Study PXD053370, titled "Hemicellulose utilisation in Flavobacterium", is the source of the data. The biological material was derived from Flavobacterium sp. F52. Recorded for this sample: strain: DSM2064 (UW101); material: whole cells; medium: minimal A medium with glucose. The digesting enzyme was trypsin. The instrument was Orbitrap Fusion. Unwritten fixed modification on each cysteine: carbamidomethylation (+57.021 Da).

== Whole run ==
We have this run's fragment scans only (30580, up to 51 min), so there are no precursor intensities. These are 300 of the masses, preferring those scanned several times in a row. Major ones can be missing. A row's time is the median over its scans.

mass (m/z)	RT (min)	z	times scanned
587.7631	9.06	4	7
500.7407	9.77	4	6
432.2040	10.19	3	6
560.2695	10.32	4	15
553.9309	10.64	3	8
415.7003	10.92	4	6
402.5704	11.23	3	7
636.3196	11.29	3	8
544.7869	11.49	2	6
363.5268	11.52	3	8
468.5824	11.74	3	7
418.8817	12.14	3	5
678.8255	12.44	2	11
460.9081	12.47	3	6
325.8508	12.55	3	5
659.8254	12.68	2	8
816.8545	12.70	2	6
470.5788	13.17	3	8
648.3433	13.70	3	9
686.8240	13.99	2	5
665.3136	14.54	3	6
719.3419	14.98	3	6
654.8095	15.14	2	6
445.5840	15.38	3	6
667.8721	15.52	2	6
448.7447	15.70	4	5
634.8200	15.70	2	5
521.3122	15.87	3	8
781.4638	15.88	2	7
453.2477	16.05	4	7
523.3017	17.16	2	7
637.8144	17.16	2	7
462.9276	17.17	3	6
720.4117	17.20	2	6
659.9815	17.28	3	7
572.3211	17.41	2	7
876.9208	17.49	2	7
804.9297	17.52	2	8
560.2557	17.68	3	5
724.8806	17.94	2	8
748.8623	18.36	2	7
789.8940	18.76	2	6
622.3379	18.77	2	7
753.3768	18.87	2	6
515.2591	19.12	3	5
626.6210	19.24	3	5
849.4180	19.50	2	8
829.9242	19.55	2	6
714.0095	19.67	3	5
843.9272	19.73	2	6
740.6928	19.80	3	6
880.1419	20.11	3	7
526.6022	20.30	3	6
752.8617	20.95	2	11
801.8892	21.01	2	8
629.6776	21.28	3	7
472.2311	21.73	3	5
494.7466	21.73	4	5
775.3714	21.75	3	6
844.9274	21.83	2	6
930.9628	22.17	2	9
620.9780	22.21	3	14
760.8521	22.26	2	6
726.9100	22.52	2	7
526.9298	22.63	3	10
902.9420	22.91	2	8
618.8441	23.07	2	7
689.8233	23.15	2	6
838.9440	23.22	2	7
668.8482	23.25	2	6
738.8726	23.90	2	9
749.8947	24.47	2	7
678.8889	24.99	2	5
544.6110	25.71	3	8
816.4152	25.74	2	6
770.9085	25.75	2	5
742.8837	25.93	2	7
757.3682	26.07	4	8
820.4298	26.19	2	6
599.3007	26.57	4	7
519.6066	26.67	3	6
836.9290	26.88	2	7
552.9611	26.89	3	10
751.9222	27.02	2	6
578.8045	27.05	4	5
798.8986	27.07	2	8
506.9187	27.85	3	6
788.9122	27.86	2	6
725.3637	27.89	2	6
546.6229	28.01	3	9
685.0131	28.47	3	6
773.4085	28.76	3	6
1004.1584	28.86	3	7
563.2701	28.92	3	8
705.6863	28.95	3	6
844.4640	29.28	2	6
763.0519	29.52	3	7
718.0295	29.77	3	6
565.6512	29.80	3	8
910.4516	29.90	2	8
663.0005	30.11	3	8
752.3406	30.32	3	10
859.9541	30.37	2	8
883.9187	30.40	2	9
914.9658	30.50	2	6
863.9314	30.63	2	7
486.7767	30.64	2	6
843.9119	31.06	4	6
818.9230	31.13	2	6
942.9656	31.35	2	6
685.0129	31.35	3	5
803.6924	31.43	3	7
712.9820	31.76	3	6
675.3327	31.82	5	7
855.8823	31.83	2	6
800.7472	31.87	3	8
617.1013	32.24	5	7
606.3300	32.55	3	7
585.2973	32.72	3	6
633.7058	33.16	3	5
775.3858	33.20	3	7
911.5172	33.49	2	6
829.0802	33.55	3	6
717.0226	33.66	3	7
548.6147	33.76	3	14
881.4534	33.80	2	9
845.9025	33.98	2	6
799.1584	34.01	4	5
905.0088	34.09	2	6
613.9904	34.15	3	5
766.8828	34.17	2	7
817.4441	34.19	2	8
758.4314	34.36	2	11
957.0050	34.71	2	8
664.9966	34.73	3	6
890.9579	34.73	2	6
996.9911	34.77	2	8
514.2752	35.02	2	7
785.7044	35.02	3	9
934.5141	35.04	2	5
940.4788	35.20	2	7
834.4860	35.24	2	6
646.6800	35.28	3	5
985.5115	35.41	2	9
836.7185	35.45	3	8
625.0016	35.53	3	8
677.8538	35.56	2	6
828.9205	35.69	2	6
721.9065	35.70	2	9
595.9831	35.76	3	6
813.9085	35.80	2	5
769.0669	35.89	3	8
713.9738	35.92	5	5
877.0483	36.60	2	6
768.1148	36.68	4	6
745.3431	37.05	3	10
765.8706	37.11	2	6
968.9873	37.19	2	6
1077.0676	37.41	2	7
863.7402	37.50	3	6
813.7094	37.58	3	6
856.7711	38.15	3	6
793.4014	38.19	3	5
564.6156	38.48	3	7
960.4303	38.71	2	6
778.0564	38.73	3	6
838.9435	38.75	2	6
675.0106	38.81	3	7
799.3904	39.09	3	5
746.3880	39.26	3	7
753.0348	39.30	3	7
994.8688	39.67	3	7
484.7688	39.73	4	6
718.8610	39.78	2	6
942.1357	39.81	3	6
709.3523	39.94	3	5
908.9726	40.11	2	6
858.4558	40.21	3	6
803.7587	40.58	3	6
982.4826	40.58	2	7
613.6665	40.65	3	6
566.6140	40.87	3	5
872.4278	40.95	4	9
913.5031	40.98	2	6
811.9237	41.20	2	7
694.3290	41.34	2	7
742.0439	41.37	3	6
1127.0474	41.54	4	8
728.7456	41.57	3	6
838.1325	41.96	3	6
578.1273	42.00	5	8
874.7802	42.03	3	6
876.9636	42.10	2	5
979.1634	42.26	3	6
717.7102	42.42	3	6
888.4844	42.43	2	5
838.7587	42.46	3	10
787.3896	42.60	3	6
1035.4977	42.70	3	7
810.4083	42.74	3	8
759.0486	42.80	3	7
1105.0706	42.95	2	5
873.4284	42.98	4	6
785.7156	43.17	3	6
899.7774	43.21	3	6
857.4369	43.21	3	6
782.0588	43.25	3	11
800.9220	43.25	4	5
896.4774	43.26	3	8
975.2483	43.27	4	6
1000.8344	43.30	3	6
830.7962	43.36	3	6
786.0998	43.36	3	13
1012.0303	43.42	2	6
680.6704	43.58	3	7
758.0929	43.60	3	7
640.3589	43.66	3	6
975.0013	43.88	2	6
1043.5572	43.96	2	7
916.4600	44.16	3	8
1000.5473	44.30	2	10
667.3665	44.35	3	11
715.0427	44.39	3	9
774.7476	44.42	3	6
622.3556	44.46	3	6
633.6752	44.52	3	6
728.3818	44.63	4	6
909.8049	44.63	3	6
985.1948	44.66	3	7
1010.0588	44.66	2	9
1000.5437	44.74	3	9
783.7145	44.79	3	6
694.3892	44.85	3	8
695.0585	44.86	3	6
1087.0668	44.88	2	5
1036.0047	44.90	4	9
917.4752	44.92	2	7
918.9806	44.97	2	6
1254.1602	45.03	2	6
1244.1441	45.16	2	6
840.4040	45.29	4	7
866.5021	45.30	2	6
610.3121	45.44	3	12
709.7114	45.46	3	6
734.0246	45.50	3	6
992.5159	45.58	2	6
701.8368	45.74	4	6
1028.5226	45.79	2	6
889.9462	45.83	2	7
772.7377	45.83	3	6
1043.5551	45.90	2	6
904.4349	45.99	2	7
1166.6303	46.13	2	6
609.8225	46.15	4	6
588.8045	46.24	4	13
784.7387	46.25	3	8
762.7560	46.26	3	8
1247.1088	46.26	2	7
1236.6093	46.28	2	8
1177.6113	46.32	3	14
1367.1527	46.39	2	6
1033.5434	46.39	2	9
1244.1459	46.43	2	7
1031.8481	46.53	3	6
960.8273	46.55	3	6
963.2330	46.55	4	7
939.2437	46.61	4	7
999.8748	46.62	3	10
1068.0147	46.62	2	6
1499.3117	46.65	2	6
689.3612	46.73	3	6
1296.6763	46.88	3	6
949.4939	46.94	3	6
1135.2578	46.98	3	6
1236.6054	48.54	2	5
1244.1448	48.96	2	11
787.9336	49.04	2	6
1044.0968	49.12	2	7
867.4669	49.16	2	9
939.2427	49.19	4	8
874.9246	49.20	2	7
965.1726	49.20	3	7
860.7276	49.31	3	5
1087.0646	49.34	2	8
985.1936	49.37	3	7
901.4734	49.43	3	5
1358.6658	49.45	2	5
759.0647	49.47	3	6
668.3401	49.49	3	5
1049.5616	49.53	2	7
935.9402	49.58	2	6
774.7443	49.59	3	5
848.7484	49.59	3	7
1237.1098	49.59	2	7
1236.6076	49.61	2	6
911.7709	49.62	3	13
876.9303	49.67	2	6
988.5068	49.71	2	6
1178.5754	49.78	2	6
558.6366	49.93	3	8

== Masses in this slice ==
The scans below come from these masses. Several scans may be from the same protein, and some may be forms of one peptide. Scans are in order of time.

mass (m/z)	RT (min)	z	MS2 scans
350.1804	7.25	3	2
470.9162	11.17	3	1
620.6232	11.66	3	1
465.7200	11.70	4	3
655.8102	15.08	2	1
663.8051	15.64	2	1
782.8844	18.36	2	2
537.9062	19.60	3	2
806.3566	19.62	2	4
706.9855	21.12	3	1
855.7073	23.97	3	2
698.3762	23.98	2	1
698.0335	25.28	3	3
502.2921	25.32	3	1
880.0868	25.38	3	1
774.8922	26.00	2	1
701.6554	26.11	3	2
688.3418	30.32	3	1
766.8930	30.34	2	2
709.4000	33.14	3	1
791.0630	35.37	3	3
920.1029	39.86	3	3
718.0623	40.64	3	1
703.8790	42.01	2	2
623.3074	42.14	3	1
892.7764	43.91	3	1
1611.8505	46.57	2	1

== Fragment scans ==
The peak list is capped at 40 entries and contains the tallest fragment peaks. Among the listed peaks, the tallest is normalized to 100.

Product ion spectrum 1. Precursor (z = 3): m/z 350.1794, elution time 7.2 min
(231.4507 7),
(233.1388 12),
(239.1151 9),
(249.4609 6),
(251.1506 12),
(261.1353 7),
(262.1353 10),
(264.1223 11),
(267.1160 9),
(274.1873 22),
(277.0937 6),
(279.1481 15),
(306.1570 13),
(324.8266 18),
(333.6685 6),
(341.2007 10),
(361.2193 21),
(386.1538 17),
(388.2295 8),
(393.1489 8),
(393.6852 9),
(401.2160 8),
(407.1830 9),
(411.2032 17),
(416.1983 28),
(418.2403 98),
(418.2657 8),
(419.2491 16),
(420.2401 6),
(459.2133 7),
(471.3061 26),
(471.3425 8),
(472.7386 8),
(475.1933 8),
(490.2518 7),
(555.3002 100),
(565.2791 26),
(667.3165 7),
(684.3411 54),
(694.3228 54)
Annotation: y2 = 274.1873 | y3 = 361.2193 | y4 = 418.2403 | y5 = 555.3002 | y6 = 684.3411 | y7²⁺ = 411.2032 | y4-NH3 = 401.2160 | y6-NH3 = 667.3165 | y6-H2O²⁺ = 333.6685 | internal LH = 251.1506
Top candidate: NLHEHGSVR
Match confidence: 0.99

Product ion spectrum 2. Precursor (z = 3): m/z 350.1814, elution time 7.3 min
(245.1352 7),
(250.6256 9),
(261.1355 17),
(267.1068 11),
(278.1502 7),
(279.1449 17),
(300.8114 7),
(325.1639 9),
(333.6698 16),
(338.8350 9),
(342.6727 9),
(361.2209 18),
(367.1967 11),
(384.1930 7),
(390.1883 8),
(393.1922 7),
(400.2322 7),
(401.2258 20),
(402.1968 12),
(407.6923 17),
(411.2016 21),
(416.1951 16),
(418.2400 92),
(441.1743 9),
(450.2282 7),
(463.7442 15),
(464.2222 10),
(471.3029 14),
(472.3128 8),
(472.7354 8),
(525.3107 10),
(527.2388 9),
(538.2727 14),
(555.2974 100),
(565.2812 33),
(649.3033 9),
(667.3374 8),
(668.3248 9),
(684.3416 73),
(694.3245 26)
The same precursor as scan 1 and at about the same time. Recurring here: scan 1's y3, y4, y5, y6 and y7²⁺.
Annotation: y3 = 361.2209 | y4 = 418.2400 | y5 = 555.2974 | y5²⁺ = 278.1502 | y6 = 684.3416 | y6²⁺ = 342.6727 | y7²⁺ = 411.2016 | y4-H2O = 400.2322 | y5-NH3 = 538.2727 | y6-H2O²⁺ = 333.6698 | y7-H2O²⁺ = 402.1968 | internal HE = 267.1068
Top candidate: NLHEHGSVR
Match confidence: 0.99

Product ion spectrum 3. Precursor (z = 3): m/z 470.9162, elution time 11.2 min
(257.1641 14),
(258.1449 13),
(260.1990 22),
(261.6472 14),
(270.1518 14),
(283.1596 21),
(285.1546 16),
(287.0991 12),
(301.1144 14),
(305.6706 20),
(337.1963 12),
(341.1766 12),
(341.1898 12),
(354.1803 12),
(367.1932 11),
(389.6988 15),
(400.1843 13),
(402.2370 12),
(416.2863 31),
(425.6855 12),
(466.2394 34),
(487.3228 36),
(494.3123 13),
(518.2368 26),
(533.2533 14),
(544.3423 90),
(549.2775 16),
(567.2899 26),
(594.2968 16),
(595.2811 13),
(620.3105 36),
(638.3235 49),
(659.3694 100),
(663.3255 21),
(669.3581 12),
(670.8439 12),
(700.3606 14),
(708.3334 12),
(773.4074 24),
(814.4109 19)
Annotation: y2 = 260.1990 | y4 = 416.2863 | y5 = 487.3228 | y6 = 544.3423 | y7 = 659.3694 | y8 = 773.4074 | b3 = 337.1963 | b4 = 466.2394 | b5 = 567.2899 | b6 = 638.3235 | b5-H2O = 549.2775 | b6-H2O = 620.3105 | b8-NH3²⁺ = 425.6855 | internal KE = 258.1449 | internal GAGV = 285.1546 | internal NDG = 287.0991 | internal AND = 301.1144
Top candidate: AHKETANDGAGVLK
Match confidence: 0.99
Protein: Oxidoreductase YvaA (yvaA, A0AAC9CYZ2, Flavobacterium anhuiense)

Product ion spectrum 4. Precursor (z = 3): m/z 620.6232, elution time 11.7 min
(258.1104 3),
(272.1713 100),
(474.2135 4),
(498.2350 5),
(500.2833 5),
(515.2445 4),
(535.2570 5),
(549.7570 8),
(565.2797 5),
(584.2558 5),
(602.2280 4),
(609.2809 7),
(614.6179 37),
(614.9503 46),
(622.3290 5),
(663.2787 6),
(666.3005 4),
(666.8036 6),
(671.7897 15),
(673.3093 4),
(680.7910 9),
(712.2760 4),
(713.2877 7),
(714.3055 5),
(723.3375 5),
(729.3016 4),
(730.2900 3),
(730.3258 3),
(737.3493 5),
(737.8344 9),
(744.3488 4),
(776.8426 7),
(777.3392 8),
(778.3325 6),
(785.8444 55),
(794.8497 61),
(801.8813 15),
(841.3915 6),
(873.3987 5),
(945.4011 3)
Annotation: y2 = 272.1713 | y4 = 500.2833 | y6 = 744.3488 | y7 = 873.3987 | y9²⁺ = 565.2797 | y11²⁺ = 673.3093 | y12²⁺ = 737.8344 | y13²⁺ = 801.8813 | b2 = 258.1104 | b4 = 515.2445 | b11²⁺ = 680.7910 | b12²⁺ = 737.3493 | b13²⁺ = 794.8497 | b6-NH3 = 714.3055 | b7-H2O = 841.3915 | b9-H2O²⁺ = 549.7570 | b11-H2O²⁺ = 671.7897 | b13-H2O²⁺ = 785.8444 | p-H2O³⁺ = 614.6179 | p-NH3³⁺ = 614.9503
Top candidate: EQKEESKQEEDIDPR
Match confidence: 0.99

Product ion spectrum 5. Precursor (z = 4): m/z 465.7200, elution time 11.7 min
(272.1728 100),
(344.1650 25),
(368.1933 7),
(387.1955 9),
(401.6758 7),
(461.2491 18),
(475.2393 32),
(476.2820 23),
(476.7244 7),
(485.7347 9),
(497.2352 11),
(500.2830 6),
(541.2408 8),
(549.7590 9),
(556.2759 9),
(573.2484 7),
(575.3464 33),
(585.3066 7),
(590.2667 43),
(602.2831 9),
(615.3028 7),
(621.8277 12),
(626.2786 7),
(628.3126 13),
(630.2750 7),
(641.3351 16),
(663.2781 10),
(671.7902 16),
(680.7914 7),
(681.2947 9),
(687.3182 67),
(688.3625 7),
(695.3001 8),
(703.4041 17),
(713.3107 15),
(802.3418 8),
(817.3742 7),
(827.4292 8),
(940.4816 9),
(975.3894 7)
Same neutral mass as scan 4, in a different charge state and at about the same time. Recurring here: scan 4's b11²⁺, y2 and y4.
Annotation: y2 = 272.1728 | y3 = 387.1955 | y4 = 500.2830 | y5 = 615.3028 | b11²⁺ = 680.7914 | y9-H2O²⁺ = 556.2759 | b3-H2O = 368.1933 | b4-H2O = 497.2352 | b5-H2O = 626.2786 | b6-H2O = 713.3107 | b8-NH3²⁺ = 485.7347 | b9-H2O²⁺ = 549.7590 | b11-H2O²⁺ = 671.7902 | b11²⁺ iso1 = 681.2947
Top candidate: EQKEESKQEEDIDPR
Match confidence: 0.90

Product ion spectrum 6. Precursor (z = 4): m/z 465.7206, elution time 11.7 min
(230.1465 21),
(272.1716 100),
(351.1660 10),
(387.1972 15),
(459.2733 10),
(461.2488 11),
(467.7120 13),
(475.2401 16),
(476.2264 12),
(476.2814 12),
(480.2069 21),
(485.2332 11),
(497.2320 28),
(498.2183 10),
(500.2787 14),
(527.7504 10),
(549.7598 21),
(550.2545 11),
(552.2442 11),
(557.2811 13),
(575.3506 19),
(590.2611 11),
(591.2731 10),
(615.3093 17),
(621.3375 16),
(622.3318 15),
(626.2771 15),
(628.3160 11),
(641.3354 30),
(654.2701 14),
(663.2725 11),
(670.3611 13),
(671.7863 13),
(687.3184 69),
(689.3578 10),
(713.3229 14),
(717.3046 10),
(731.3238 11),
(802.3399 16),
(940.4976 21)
The same precursor as scan 5 and at about the same time. Recurring here: scan 5's y2, y3, y4 and y5.
Annotation: y2 = 272.1716 | y3 = 387.1972 | y4 = 500.2787 | y5 = 615.3093 | b6 = 731.3238 | b4-H2O = 497.2320 | b4-NH3 = 498.2183 | b5-H2O = 626.2771 | b6-H2O = 713.3229 | b8-H2O²⁺ = 485.2332 | b9-H2O²⁺ = 549.7598 | b9-NH3²⁺ = 550.2545 | b11-H2O²⁺ = 671.7863
Top candidate: EQKEESKQEEDIDPR
Match confidence: 0.90

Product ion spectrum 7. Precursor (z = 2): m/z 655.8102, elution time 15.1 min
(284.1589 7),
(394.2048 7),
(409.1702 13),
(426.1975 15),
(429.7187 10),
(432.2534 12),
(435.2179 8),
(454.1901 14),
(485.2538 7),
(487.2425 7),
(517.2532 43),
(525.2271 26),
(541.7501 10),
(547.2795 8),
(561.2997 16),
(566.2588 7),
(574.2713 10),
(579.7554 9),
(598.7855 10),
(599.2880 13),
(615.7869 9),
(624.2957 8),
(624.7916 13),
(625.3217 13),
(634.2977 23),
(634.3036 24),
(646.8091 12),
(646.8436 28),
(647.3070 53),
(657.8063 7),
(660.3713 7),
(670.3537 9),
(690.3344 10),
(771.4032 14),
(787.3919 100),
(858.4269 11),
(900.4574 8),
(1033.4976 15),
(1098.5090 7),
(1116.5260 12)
Annotation: y3 = 432.2534 | y4 = 547.2795 | y5 = 660.3713 | y8 = 1033.4976 | y8²⁺ = 517.2532 | y9²⁺ = 574.2713 | y8-CH4SO²⁺ = 485.2538 | p-H2O²⁺ = 646.8091
Top candidate: YNPEM[+15.9949]LDKER
Match confidence: 0.90
Protein: GTPase Obg (obg, A0A444VWI2, Flavobacterium anhuiense)

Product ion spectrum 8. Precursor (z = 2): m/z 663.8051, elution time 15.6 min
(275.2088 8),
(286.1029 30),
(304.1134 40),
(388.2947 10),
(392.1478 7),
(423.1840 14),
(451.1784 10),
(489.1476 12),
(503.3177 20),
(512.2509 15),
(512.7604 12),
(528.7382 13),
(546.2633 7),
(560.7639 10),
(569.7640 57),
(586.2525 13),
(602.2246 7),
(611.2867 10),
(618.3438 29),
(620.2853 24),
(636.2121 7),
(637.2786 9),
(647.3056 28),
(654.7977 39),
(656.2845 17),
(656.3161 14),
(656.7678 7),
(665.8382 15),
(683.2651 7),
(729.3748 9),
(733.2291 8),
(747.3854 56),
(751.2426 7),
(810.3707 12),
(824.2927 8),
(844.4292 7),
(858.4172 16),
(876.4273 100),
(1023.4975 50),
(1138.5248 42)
Annotation: y2 = 275.2088 | y3 = 388.2947 | y4 = 503.3177 | y5 = 618.3438 | y6 = 747.3854 | y7 = 876.4273 | y8 = 1023.4975 | y8²⁺ = 512.2509 | y9 = 1138.5248 | y9²⁺ = 569.7640 | y10²⁺ = 620.2853 | b3 = 304.1134 | b4 = 451.1784 | b7 = 824.2927 | y6-H2O = 729.3748 | y7-H2O = 858.4172 | y9-H2O²⁺ = 560.7639 | y10-H2O²⁺ = 611.2867 | b3-H2O = 286.1029 | a4 = 423.1840 | p-H2O²⁺ = 654.7977 | internal EEDD = 489.1476
Top candidate: STDFEEDDIKK
Match confidence: 0.99

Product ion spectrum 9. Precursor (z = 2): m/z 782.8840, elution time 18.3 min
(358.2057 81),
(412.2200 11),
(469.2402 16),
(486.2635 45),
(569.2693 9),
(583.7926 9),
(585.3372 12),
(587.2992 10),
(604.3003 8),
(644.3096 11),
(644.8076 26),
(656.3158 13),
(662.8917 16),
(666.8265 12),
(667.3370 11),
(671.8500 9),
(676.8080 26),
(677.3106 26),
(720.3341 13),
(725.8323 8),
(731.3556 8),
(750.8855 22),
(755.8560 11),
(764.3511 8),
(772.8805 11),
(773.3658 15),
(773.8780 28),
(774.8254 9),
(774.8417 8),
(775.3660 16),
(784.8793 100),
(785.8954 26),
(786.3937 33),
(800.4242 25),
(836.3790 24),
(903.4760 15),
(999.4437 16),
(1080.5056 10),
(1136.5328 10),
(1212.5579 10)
Annotation: y3 = 358.2057 | y4 = 486.2635 | y5 = 585.3372 | y10 = 1136.5328 | y12²⁺ = 676.8080 | y4-NH3 = 469.2402 | y12-CH4SO²⁺ = 644.8076 | b7-CH4SO = 656.3158 | p-CH4SO²⁺ = 750.8855 | p-H2O²⁺ = 773.8780 | y12²⁺ iso1 = 677.3106
Top candidate: LVSESM[+15.9949]GM[+15.9949]IVQPNK
Match confidence: 0.90
Protein: 2-isopropylmalate synthase (SAMN02927916_2037, A0ABY0LNF0, Flavobacterium anhuiense)

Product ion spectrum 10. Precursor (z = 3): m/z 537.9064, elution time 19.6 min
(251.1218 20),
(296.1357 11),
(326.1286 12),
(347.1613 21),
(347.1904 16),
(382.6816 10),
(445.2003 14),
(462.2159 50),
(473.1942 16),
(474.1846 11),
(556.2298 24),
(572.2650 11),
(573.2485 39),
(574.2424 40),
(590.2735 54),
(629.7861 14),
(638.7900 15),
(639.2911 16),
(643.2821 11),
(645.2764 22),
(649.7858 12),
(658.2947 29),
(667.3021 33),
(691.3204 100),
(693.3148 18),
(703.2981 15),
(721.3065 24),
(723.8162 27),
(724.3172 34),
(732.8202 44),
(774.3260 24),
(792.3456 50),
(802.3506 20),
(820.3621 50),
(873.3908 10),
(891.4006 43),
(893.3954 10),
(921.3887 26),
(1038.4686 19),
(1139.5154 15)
Annotation: y3 = 347.1904 | y4 = 462.2159 | y5 = 590.2735 | y6 = 691.3204 | y7 = 820.3621 | y8 = 891.4006 | y9 = 1038.4686 | y10 = 1139.5154 | y11²⁺ = 638.7900 | y12²⁺ = 667.3021 | y13²⁺ = 732.8202 | b4 = 473.1942 | b5 = 574.2424 | b6 = 721.3065 | b7 = 792.3456 | b8 = 921.3887 | y5-H2O = 572.2650 | y5-NH3 = 573.2485 | y7-H2O = 802.3506 | y8-H2O = 873.3908 | y11-H2O²⁺ = 629.7861 | y12-H2O²⁺ = 658.2947 | y13-H2O²⁺ = 723.8162 | b5-H2O = 556.2298 | b6-H2O = 703.2981 | a2 = 251.1218 | a4 = 445.2003 | a6 = 693.3148 | a8 = 893.3954 | internal GHT = 296.1357 | internal MGH = 326.1286 | y11²⁺ iso1 = 639.2911 | y13-H2O²⁺ iso1 = 724.3172
Top candidate: FMGHTFAETQDEAK
Match confidence: 0.99

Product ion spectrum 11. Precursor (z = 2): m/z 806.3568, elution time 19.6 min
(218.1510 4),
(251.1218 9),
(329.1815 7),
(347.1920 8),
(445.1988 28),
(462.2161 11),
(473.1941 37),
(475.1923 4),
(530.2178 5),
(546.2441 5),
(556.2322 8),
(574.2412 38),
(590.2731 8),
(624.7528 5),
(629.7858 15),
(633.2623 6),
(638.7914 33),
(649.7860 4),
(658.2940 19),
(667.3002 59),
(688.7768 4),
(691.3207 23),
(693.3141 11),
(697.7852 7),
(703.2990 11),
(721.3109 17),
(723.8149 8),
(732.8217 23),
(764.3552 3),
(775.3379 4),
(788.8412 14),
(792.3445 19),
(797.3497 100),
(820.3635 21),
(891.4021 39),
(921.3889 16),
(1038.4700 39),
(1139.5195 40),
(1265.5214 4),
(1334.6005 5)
Same neutral mass as scan 10, at another charge and at about the same time. Shared peaks include scan 10's y6, y7, y8, y9, y10, y11²⁺, y12²⁺ and y13²⁺.
Annotation: y2 = 218.1510 | y3 = 347.1920 | y4 = 462.2161 | y5 = 590.2731 | y6 = 691.3207 | y7 = 820.3635 | y8 = 891.4021 | y9 = 1038.4700 | y10 = 1139.5195 | y11²⁺ = 638.7914 | y12²⁺ = 667.3002 | y13²⁺ = 732.8217 | b4 = 473.1941 | b5 = 574.2412 | b6 = 721.3109 | b7 = 792.3445 | b8 = 921.3889 | b11 = 1265.5214 | b11²⁺ = 633.2623 | b12²⁺ = 697.7852 | y3-H2O = 329.1815 | y11-H2O²⁺ = 629.7858 | y12-H2O²⁺ = 658.2940 | y13-H2O²⁺ = 723.8149 | b5-H2O = 556.2322 | b6-H2O = 703.2990 | b11-NH3²⁺ = 624.7528 | b12-H2O²⁺ = 688.7768 | a2 = 251.1218 | a4 = 445.1988 | a5 = 546.2441 | a6 = 693.3141 | a7 = 764.3552 | p-H2O²⁺ = 797.3497
Top candidate: FMGHTFAETQDEAK
Match confidence: 0.99

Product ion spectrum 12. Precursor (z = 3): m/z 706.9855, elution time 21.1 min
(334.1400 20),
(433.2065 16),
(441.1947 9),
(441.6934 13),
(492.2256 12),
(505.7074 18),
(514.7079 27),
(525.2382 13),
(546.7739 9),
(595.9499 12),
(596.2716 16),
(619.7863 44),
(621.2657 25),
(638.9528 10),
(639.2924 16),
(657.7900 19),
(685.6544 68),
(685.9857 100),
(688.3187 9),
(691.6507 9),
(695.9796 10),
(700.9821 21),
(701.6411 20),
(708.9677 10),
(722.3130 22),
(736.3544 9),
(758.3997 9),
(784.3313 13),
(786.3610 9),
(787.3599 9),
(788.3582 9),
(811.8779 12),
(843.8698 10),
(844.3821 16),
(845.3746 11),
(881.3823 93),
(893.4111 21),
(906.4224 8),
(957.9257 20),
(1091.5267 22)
Annotation: y4 = 492.2256 | y5 = 621.2657 | y6 = 784.3313 | y7 = 881.3823 | y7²⁺ = 441.1947 | y8²⁺ = 514.7079 | y11²⁺ = 657.7900 | y12²⁺ = 722.3130 | y13²⁺ = 786.3610 | y14²⁺ = 843.8698 | y15²⁺ = 893.4111 | y16²⁺ = 957.9257 | y16³⁺ = 638.9528 | b3 = 334.1400 | b4 = 433.2065 | b8 = 906.4224 | b10 = 1091.5267 | b11²⁺ = 619.7863 | y8-H2O²⁺ = 505.7074 | y14-CH4SO²⁺ = 811.8779 | b7-H2O = 787.3599 | b7-NH3 = 788.3582 | p-CH4SO³⁺ = 685.6544 | p-H2O³⁺ = 700.9821 | y16³⁺ iso1 = 639.2924 | p-CH4SO³⁺ iso1 = 685.9857
Top candidate: GFEVDKETGKM[+15.9949]PYEAMDR
Match confidence: 0.99

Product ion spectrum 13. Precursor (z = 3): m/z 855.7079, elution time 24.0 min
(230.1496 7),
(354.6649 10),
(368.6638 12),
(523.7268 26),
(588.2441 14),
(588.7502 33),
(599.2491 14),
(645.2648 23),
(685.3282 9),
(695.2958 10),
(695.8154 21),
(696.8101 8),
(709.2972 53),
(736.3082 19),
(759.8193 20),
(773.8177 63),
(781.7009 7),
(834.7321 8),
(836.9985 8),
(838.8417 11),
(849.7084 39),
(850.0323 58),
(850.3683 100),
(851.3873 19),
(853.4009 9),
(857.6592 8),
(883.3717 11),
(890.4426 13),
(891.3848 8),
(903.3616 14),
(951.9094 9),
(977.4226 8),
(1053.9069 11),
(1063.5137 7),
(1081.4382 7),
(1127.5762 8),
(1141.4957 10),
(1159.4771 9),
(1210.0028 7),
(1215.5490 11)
Annotation: y8 = 890.4426 | y12²⁺ = 695.8154 | b5 = 599.2491 | b6 = 736.3082 | b6²⁺ = 368.6638 | b7 = 883.3717 | b8²⁺ = 523.7268 | b9²⁺ = 588.2441 | b10²⁺ = 645.2648 | b11²⁺ = 709.2972 | b12²⁺ = 773.8177 | b19²⁺ = 1159.4771 | b20²⁺ = 1210.0028 | y2-H2O = 230.1496 | p-H2O³⁺ = 849.7084 | p-NH3³⁺ = 850.0323 | p-NH3³⁺ iso1 = 850.3683
Top candidate: HFEGQHFYENQEEEGEDVITK
Match confidence: 0.99

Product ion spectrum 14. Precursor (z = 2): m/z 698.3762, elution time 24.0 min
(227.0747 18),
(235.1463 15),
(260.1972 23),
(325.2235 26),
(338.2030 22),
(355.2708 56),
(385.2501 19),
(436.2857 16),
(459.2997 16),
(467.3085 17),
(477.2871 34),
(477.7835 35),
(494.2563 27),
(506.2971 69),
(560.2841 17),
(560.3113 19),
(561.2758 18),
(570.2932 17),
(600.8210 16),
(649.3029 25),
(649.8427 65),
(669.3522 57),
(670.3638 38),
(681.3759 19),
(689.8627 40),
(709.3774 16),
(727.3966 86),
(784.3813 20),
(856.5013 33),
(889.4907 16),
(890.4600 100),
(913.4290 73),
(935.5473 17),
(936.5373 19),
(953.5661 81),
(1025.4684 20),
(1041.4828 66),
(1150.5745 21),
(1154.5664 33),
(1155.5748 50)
Annotation: y4 = 506.2971 | y5 = 669.3522 | y6 = 784.3813 | y7 = 913.4290 | y8 = 1041.4828 | y9 = 1154.5664 | b3 = 355.2708 | b6 = 727.3966 | b7 = 890.4600 | b8²⁺ = 494.2563 | b9 = 1150.5745 | b6-H2O = 709.3774 | p-NH3²⁺ = 689.8627
Top candidate: KLIQEDYPYVK
Match confidence: 0.99
Protein: Oxidoreductase YvaA (yvaA, A0AAC9CYZ2, Flavobacterium anhuiense)

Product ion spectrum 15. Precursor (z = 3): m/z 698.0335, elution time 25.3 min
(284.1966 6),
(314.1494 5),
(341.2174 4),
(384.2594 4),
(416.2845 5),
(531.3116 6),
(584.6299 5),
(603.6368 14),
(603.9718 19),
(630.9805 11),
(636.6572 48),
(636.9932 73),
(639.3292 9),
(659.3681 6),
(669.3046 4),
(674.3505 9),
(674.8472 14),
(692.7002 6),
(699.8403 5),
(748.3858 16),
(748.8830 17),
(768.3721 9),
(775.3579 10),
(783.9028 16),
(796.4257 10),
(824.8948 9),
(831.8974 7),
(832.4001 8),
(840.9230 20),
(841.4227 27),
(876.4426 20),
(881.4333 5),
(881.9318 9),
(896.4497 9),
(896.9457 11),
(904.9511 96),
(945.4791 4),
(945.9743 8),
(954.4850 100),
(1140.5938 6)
Annotation: y4 = 416.2845 | y5 = 531.3116 | y6 = 659.3681 | y7 = 796.4257 | y11 = 1140.5938 | y12²⁺ = 639.3292 | y13²⁺ = 674.8472 | y14²⁺ = 748.3858 | y15²⁺ = 783.9028 | y16²⁺ = 840.9230 | y17²⁺ = 876.4426 | y18²⁺ = 904.9511 | y18³⁺ = 603.6368 | y19²⁺ = 954.4850 | y19³⁺ = 636.6572 | y20³⁺ = 674.3505 | b3 = 284.1966 | b4 = 341.2174 | y16-NH3²⁺ = 832.4001 | y19-H2O²⁺ = 945.4791 | y19-NH3²⁺ = 945.9743 | y18³⁺ iso1 = 603.9718 | y19³⁺ iso1 = 636.9932 | y14²⁺ iso1 = 748.8830 | y16²⁺ iso1 = 841.4227
Top candidate: AIVGANAFAHSSGIHQDGVIK
Match confidence: 0.99
Protein: 2-isopropylmalate synthase (SAMN02927916_2037, A0ABY0LNF0, Flavobacterium anhuiense)

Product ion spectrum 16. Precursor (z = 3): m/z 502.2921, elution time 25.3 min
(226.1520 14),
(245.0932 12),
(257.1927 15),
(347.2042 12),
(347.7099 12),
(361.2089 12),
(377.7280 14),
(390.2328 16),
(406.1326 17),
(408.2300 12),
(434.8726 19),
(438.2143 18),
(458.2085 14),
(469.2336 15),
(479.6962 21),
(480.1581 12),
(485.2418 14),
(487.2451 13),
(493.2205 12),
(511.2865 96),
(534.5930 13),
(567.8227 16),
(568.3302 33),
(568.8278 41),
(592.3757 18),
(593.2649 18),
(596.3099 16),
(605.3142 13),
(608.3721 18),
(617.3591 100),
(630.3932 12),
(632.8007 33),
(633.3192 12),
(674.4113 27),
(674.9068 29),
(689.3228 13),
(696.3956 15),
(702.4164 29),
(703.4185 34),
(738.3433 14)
Annotation: y5 = 592.3757 | y6²⁺ = 361.2089 | y9²⁺ = 511.2865 | y10²⁺ = 567.8227 | y11²⁺ = 617.3591 | y13²⁺ = 702.4164 | y2-H2O = 257.1927 | y6-H2O = 703.4185
Top candidate: TGIVLGKDEGFLKK
Match confidence: 0.90

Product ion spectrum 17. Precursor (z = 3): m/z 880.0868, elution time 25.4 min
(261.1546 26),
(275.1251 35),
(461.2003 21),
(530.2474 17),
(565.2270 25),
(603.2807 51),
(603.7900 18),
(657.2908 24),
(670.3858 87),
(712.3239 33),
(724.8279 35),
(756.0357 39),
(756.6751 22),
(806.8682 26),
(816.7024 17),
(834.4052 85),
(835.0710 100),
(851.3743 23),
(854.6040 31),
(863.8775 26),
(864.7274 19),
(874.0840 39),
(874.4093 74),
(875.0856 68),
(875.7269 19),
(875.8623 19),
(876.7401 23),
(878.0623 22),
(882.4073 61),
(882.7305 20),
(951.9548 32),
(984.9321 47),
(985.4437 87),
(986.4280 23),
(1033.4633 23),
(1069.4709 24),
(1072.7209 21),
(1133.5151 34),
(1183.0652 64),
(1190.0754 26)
Annotation: y2 = 261.1546 | y6 = 670.3858 | y21³⁺ = 834.4052 | b2 = 275.1251 | b7 = 851.3743 | b10²⁺ = 603.2807 | b12²⁺ = 724.8279 | b14²⁺ = 863.8775 | b16²⁺ = 984.9321 | b17²⁺ = 1033.4633 | b9-NH3²⁺ = 530.2474 | p-H2O³⁺ = 874.0840 | p-NH3³⁺ = 874.4093
Top candidate: HHADYLNPKEQDYDELPAQINK
Match confidence: 0.90

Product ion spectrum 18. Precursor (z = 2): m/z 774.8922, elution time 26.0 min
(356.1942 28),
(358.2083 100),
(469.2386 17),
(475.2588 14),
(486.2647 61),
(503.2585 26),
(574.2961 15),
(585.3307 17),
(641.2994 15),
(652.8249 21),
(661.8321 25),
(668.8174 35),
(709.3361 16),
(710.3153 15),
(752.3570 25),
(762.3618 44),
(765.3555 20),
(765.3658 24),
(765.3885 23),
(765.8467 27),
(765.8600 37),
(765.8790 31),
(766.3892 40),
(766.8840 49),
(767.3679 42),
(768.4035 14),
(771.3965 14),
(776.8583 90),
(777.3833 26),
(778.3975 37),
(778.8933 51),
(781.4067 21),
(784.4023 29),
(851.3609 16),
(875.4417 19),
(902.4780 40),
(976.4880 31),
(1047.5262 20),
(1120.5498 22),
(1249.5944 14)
Compared with scan 9, this peptide measures about 15.98 Da lighter. The peaks in common include that scan's y3, y4 and y5. Shifted by that mass, divided by the ion's charge: that scan's y10 to 1120.5498, y12²⁺ to 668.8174.
Annotation: y3 = 358.2083 | y4 = 486.2647 | y5 = 585.3307 | y8 = 902.4780 | y10 = 1120.5498 | y11 = 1249.5944 | y12²⁺ = 668.8174 | b8 = 851.3609 | y4-NH3 = 469.2386 | y13-H2O²⁺ = 709.3361 | p-H2O²⁺ = 765.8790 | p-NH3²⁺ = 766.3892 | p-NH3²⁺ iso1 = 766.8840
Top candidate: LVSESMGM[+15.9949]IVQPNK
Match confidence: 0.98
Protein: 2-isopropylmalate synthase (SAMN02927916_2037, A0ABY0LNF0, Flavobacterium anhuiense)
Probably co-isolated: LNQFATITEGSGPSK, 2+, precursor 775.39. Ions: b3 = 356.1942 | b4 = 503.2585 | b5 = 574.2961 | y8 = 762.3618 | y9 = 875.4417 | y10 = 976.4880 | y11 = 1047.5262

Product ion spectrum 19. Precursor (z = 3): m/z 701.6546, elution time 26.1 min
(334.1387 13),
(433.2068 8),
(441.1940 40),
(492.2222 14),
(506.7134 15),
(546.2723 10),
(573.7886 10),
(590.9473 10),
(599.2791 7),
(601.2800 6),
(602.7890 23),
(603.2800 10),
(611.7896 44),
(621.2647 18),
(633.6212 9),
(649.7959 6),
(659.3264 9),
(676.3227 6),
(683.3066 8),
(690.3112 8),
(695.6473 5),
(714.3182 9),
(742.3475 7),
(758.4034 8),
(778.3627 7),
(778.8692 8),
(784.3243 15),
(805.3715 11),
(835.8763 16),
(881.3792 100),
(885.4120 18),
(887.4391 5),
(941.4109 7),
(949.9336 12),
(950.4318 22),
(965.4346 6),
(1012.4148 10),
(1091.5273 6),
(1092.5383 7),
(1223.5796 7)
Compared with scan 12, the neutral mass is about 15.99 Da lighter. Shared peaks include scan 12's b3, b4, b10, y4, y5, y6, y7 and y7²⁺. Moved by the same mass, divided by the ion's charge: scan 12's b11²⁺ to 611.7896, y8²⁺ to 506.7134, y11²⁺ to 649.7959, y12²⁺ to 714.3182, y13²⁺ to 778.3627.
Annotation: y4 = 492.2222 | y5 = 621.2647 | y6 = 784.3243 | y7 = 881.3792 | y7²⁺ = 441.1940 | y8 = 1012.4148 | y8²⁺ = 506.7134 | y11²⁺ = 649.7959 | y12²⁺ = 714.3182 | y13²⁺ = 778.3627 | y14²⁺ = 835.8763 | y15²⁺ = 885.4120 | y16²⁺ = 949.9336 | y16³⁺ = 633.6212 | b3 = 334.1387 | b4 = 433.2068 | b6 = 676.3227 | b7 = 805.3715 | b10 = 1091.5273 | b10²⁺ = 546.2723 | b11²⁺ = 611.7896 | y16-NH3²⁺ = 941.4109 | b11-H2O²⁺ = 602.7890 | b11-NH3²⁺ = 603.2800 | p-H2O³⁺ = 695.6473 | y13²⁺ iso1 = 778.8692 | y16²⁺ iso1 = 950.4318 | b10 iso1 = 1092.5383
Top candidate: GFEVDKETGKMPYEAMDR
Match confidence: 0.99

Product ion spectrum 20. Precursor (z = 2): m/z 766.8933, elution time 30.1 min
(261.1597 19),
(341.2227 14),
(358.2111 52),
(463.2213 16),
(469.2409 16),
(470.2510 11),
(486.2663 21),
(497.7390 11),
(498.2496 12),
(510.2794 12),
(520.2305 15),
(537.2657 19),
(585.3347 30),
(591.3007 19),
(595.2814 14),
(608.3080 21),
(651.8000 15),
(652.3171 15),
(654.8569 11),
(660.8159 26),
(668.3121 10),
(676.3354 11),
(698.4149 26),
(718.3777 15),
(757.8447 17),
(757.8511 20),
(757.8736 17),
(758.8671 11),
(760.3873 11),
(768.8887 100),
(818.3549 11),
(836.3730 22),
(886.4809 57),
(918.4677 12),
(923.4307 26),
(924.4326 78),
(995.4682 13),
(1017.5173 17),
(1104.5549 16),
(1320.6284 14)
Against scan 18, this peptide measures about 16.00 Da lighter. Recurring here: that scan's y3, y4 and y5. Moved by the same mass, divided by the ion's charge: that scan's y8 to 886.4809, y10 to 1104.5549, y12²⁺ to 660.8159.
Annotation: y2 = 261.1597 | y3 = 358.2111 | y4 = 486.2663 | y5 = 585.3347 | y6 = 698.4149 | y8 = 886.4809 | y9 = 1017.5173 | y10 = 1104.5549 | y12 = 1320.6284 | y12²⁺ = 660.8159 | y4-NH3 = 469.2409 | b5-H2O = 498.2496
Top candidate: LVSESMGMIVQPNK
Match confidence: 0.99
Protein: 2-isopropylmalate synthase (SAMN02927916_2037, A0ABY0LNF0, Flavobacterium anhuiense)

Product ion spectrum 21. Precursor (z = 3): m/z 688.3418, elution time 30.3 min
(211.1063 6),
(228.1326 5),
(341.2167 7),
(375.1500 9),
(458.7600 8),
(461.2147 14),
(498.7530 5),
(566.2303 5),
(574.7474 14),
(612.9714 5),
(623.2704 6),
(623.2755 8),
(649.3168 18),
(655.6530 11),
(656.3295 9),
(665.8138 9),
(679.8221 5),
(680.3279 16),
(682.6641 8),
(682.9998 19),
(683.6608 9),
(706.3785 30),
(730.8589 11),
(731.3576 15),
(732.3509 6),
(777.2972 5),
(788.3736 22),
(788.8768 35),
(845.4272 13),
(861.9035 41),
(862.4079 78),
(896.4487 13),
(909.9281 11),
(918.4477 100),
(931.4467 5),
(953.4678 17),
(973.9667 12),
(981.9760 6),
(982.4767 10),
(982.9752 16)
Annotation: y4 = 461.2147 | y12²⁺ = 680.3279 | y13²⁺ = 730.8589 | y14²⁺ = 788.3736 | y15²⁺ = 861.9035 | y16²⁺ = 918.4477 | y17²⁺ = 982.4767 | b2 = 228.1326 | b3 = 341.2167 | y16-NH3²⁺ = 909.9281 | y17-NH3²⁺ = 973.9667 | b2-NH3 = 211.1063 | b12-NH3²⁺ = 679.8221 | p-NH3³⁺ = 682.6641 | y13²⁺ iso1 = 731.3576 | y14²⁺ iso1 = 788.8768 | y15²⁺ iso1 = 862.4079 | y17²⁺ iso1 = 982.9752
Top candidate: VQIFDTTLRDGEQVPGCK
Match confidence: 0.90
Protein: 2-isopropylmalate synthase (SAMN02927916_2037, A0ABY0LNF0, Flavobacterium anhuiense)

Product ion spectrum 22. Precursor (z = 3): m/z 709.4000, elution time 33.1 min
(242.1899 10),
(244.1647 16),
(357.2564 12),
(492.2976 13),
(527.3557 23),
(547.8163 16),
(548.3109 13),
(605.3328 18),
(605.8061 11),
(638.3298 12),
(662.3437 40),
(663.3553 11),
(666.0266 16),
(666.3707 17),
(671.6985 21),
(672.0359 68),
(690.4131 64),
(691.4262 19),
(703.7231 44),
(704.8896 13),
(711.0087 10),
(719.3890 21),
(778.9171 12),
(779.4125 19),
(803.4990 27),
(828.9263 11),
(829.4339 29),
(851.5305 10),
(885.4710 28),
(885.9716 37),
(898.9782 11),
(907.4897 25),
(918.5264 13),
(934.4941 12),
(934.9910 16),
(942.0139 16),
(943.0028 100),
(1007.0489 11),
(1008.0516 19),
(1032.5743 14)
Annotation: y2 = 244.1647 | y5 = 527.3557 | y6 = 690.4131 | y7 = 803.4990 | y8 = 918.5264 | y9 = 1032.5743 | y11²⁺ = 638.3298 | y14²⁺ = 778.9171 | y16²⁺ = 907.4897 | y17²⁺ = 943.0028 | y18²⁺ = 1007.0489 | y18³⁺ = 671.6985 | b8 = 851.5305 | b10²⁺ = 547.8163 | b12²⁺ = 662.3437 | b15²⁺ = 828.9263 | b16²⁺ = 885.4710 | b17²⁺ = 942.0139 | y16-NH3²⁺ = 898.9782 | y17-NH3²⁺ = 934.4941 | p-NH3³⁺ = 703.7231 | y14²⁺ iso1 = 779.4125 | b16²⁺ iso1 = 885.9716 | y17-NH3²⁺ iso1 = 934.9910
Top candidate: IKAEKPALDQNDIYGILPK
Match confidence: 0.99

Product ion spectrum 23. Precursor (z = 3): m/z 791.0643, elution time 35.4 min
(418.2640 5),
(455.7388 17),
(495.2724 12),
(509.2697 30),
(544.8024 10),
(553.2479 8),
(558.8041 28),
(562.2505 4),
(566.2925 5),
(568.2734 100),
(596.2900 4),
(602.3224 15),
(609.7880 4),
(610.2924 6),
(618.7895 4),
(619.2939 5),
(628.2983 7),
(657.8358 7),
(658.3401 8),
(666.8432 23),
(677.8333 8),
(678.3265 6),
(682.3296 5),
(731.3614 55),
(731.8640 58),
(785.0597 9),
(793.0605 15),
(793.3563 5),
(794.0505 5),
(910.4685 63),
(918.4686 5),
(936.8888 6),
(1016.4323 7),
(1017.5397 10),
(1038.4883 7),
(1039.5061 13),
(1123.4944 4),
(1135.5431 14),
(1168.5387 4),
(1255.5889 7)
Annotation: y4 = 418.2640 | y8 = 910.4685 | y8²⁺ = 455.7388 | y9 = 1039.5061 | y10 = 1168.5387 | y11 = 1255.5889 | y11²⁺ = 628.2983 | y12²⁺ = 677.8333 | b7 = 918.4686 | b8 = 1017.5397 | b8²⁺ = 509.2697 | b9²⁺ = 558.8041 | b10²⁺ = 602.3224 | b11²⁺ = 666.8432 | b12²⁺ = 731.3614 | y11-H2O²⁺ = 619.2939 | b11-H2O²⁺ = 657.8358 | b11-NH3²⁺ = 658.3401 | p-H2O³⁺ = 785.0597 | b12²⁺ iso1 = 731.8640
Top candidate: KRFEIDEVVSEEPYMTASIK
Match confidence: 0.90

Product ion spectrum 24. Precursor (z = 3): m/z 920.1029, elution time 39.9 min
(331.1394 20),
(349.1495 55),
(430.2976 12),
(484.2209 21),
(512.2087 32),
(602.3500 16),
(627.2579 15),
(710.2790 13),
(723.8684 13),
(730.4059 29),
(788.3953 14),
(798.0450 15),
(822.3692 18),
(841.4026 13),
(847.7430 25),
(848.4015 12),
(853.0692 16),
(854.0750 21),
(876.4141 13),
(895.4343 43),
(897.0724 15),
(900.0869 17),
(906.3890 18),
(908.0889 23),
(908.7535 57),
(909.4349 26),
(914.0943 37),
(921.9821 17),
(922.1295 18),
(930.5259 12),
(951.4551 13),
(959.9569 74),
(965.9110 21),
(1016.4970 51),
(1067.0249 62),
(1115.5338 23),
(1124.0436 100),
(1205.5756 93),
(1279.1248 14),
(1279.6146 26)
Annotation: y4 = 430.2976 | y6 = 602.3500 | y7 = 730.4059 | y9 = 930.5259 | y16²⁺ = 895.4343 | y17²⁺ = 959.9569 | y18²⁺ = 1016.4970 | y19²⁺ = 1067.0249 | y20²⁺ = 1124.0436 | y21²⁺ = 1205.5756 | y22³⁺ = 853.0692 | b3 = 349.1495 | b4 = 512.2087 | y17-NH3²⁺ = 951.4551 | y20-NH3²⁺ = 1115.5338 | b3-H2O = 331.1394 | b6-NH3 = 710.2790 | b7-H2O = 822.3692 | a4 = 484.2209 | p-H2O³⁺ = 914.0943
Top candidate: NSFYNTLENTEHSYQTVQGDLGIK
Match confidence: 0.90

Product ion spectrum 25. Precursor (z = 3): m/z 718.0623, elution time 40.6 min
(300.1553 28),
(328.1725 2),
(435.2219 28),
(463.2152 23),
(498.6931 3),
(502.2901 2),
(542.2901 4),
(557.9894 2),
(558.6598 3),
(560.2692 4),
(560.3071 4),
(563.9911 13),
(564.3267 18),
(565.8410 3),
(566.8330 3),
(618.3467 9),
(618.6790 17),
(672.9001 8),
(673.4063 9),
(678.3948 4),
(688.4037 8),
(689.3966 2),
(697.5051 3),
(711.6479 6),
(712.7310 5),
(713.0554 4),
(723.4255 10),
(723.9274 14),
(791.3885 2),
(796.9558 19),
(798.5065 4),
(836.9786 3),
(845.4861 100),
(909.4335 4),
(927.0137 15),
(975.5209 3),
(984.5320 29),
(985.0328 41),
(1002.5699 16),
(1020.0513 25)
Annotation: y6 = 678.3948 | y9 = 1002.5699 | y10²⁺ = 565.8410 | y12²⁺ = 672.9001 | y13²⁺ = 723.4255 | y14²⁺ = 796.9558 | y15²⁺ = 845.4861 | y16²⁺ = 927.0137 | y16³⁺ = 618.3467 | y17²⁺ = 984.5320 | y18²⁺ = 1020.0513 | b3 = 300.1553 | b4 = 463.2152 | b5 = 560.2692 | b8 = 909.4335 | y15-NH3²⁺ = 836.9786 | y17-H2O²⁺ = 975.5209 | a4 = 435.2219 | internal PFTTL = 560.3071 | internal PFTTLK = 688.4037 | y16³⁺ iso1 = 618.6790 | y12²⁺ iso1 = 673.4063 | y13²⁺ iso1 = 723.9274 | y17²⁺ iso1 = 985.0328
Top candidate: IADYPFTTLKPNLGIVAYR
Match confidence: 0.99
Protein: GTPase Obg (obg, A0A444VWI2, Flavobacterium anhuiense)

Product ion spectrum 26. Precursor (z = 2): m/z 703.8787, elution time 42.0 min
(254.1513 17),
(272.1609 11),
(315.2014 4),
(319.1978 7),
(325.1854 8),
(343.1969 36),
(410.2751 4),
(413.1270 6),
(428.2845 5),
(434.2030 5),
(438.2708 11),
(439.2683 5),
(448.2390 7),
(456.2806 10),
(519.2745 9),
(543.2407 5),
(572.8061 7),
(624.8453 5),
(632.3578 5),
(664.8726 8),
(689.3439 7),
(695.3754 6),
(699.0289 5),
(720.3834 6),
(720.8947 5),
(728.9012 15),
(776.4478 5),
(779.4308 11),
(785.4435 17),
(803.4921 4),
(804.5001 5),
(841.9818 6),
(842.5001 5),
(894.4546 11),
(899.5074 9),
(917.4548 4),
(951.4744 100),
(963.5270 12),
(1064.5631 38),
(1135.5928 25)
Annotation: y3 = 319.1978 | y4 = 448.2390 | y5 = 519.2745 | y6 = 632.3578 | y7 = 779.4308 | y8 = 894.4546 | y9 = 951.4744 | y10 = 1064.5631 | y11 = 1135.5928 | y12²⁺ = 624.8453 | b3 = 272.1609 | b4 = 343.1969 | b5 = 456.2806 | b3-H2O = 254.1513 | b4-H2O = 325.1854 | b5-H2O = 438.2708 | a4 = 315.2014 | a5 = 428.2845 | p-NH3²⁺ = 695.3754
Top candidate: GTIALGDFIAEATK
Match confidence: 0.99

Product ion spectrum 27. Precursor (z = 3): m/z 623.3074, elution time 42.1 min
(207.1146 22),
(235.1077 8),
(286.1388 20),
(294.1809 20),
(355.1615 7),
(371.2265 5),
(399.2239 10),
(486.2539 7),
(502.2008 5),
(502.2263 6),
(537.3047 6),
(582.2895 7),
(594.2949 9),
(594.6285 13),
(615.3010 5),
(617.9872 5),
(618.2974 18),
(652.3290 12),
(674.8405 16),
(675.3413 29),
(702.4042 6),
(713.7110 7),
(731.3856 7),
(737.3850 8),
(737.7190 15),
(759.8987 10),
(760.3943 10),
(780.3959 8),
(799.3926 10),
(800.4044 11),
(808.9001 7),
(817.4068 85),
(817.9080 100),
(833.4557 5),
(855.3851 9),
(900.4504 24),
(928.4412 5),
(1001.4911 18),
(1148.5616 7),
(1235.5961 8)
Annotation: y2 = 294.1809 | y4 = 537.3047 | y5 = 652.3290 | y6 = 799.3926 | y7 = 900.4504 | y8 = 1001.4911 | y9 = 1148.5616 | y10 = 1235.5961 | y10²⁺ = 618.2974 | y11²⁺ = 674.8405 | y12²⁺ = 731.3856 | y13²⁺ = 759.8987 | y14²⁺ = 817.4068 | y15³⁺ = 594.2949 | b2 = 235.1077 | y14-NH3²⁺ = 808.9001 | b5-H2O = 502.2263 | a2 = 207.1146 | internal N[+0.9840]GL = 286.1388 | internal GLIS = 371.2265 | internal N[+0.9840]GLI = 399.2239 | y15³⁺ iso1 = 594.6285 | y13²⁺ iso1 = 760.3943 | y14²⁺ iso1 = 817.9080
Top candidate: SFN[+0.9840]GLISFTTFDKDFK
Match confidence: 0.98

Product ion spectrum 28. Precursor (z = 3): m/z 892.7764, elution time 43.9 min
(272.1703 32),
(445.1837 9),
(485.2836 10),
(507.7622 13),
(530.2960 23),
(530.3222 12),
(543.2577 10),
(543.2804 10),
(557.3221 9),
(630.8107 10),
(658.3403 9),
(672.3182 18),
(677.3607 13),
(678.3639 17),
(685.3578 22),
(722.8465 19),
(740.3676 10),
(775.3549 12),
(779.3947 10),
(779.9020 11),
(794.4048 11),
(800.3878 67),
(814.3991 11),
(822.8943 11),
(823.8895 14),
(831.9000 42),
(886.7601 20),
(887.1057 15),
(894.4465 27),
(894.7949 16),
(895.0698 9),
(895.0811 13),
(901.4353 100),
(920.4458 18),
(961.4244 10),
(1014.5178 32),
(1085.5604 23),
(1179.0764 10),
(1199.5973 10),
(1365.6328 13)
Annotation: y2 = 272.1703 | y4 = 485.2836 | y6 = 685.3578 | y7 = 800.3878 | y8 = 901.4353 | y9 = 1014.5178 | y9²⁺ = 507.7622 | y10 = 1085.5604 | y10²⁺ = 543.2804 | y11 = 1199.5973 | y22²⁺ = 1179.0764 | b5 = 530.2960 | b6 = 677.3607 | b9 = 920.4458 | p-H2O³⁺ = 886.7601 | p-NH3³⁺ = 887.1057
Top candidate: FATPIFDGASLDEINALTDEANVPR
Match confidence: 0.99

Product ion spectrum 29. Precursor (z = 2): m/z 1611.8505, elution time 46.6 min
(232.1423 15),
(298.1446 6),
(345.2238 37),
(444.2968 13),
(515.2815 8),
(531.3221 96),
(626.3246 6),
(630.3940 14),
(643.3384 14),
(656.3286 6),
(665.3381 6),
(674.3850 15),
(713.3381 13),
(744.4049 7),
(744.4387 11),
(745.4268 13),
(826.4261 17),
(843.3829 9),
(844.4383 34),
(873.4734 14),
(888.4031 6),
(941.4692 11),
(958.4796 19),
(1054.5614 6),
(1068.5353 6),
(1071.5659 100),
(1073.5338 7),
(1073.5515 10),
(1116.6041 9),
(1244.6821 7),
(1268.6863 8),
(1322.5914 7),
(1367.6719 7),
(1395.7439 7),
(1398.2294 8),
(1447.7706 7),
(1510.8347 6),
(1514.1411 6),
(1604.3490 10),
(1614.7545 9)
Annotation: y2 = 232.1423 | y3 = 345.2238 | y4 = 444.2968 | y5 = 531.3221 | y6 = 630.3940 | y7 = 744.4387 | y8 = 873.4734 | b9 = 844.4383 | b10 = 958.4796 | b11 = 1071.5659 | b14 = 1395.7439 | b7-H2O = 656.3286 | b8-H2O = 713.3381 | b9-H2O = 826.4261 | b10-NH3 = 941.4692
Top candidate: SIEVSGTGINIPVQLDNELQELENVSVLGR
Match confidence: 0.90

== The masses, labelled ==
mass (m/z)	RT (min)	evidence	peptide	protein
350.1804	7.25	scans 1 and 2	NLHEHGSVR	-
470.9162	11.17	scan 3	AHKETANDGAGVLK	yvaA
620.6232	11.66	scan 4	EQKEESKQEEDIDPR	-
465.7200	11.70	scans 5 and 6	EQKEESKQEEDIDPR	-
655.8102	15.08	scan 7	YNPEM[+15.9949]LDKER	obg
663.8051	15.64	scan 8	STDFEEDDIKK	-
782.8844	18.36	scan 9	LVSESM[+15.9949]GM[+15.9949]IVQPNK	2-isopropylmalate synthase (A0ABY0LNF0)
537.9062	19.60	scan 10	FMGHTFAETQDEAK	-
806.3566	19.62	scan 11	FMGHTFAETQDEAK	-
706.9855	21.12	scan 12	GFEVDKETGKM[+15.9949]PYEAMDR	-
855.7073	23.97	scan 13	HFEGQHFYENQEEEGEDVITK	-
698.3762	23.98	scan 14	KLIQEDYPYVK	yvaA
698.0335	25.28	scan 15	AIVGANAFAHSSGIHQDGVIK	2-isopropylmalate synthase (A0ABY0LNF0)
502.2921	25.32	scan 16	TGIVLGKDEGFLKK	-
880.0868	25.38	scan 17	HHADYLNPKEQDYDELPAQINK	-
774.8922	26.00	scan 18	LVSESMGM[+15.9949]IVQPNK	2-isopropylmalate synthase (A0ABY0LNF0)
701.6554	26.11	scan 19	GFEVDKETGKMPYEAMDR	-
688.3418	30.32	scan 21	VQIFDTTLRDGEQVPGCK	2-isopropylmalate synthase (A0ABY0LNF0)
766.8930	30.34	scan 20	LVSESMGMIVQPNK	2-isopropylmalate synthase (A0ABY0LNF0)
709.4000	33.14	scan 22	IKAEKPALDQNDIYGILPK	-
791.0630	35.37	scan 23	KRFEIDEVVSEEPYMTASIK	-
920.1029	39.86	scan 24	NSFYNTLENTEHSYQTVQGDLGIK	-
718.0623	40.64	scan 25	IADYPFTTLKPNLGIVAYR	obg
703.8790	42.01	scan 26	GTIALGDFIAEATK	-
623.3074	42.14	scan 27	SFN[+0.9840]GLISFTTFDKDFK	-
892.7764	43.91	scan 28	FATPIFDGASLDEINALTDEANVPR	-
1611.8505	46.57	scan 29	SIEVSGTGINIPVQLDNELQELENVSVLGR	-

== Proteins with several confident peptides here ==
- Scans 3 and 14: 2 peptides of Oxidoreductase YvaA (yvaA, A0AAC9CYZ2, Flavobacterium anhuiense). These scans cover residues 48-58 and 169-182 of its 355 residues.
- Scans 7 and 25: 2 peptides of GTPase Obg (obg, A0A444VWI2, Flavobacterium anhuiense). These scans cover residues 200-218 and 280-289 of its 344 residues.
- Scans 9, 15, 18, 20 and 21: 3 peptides of 2-isopropylmalate synthase (SAMN02927916_2037, A0ABY0LNF0, Flavobacterium anhuiense). These scans cover residues 6-23 and 272-306 of its 391 residues.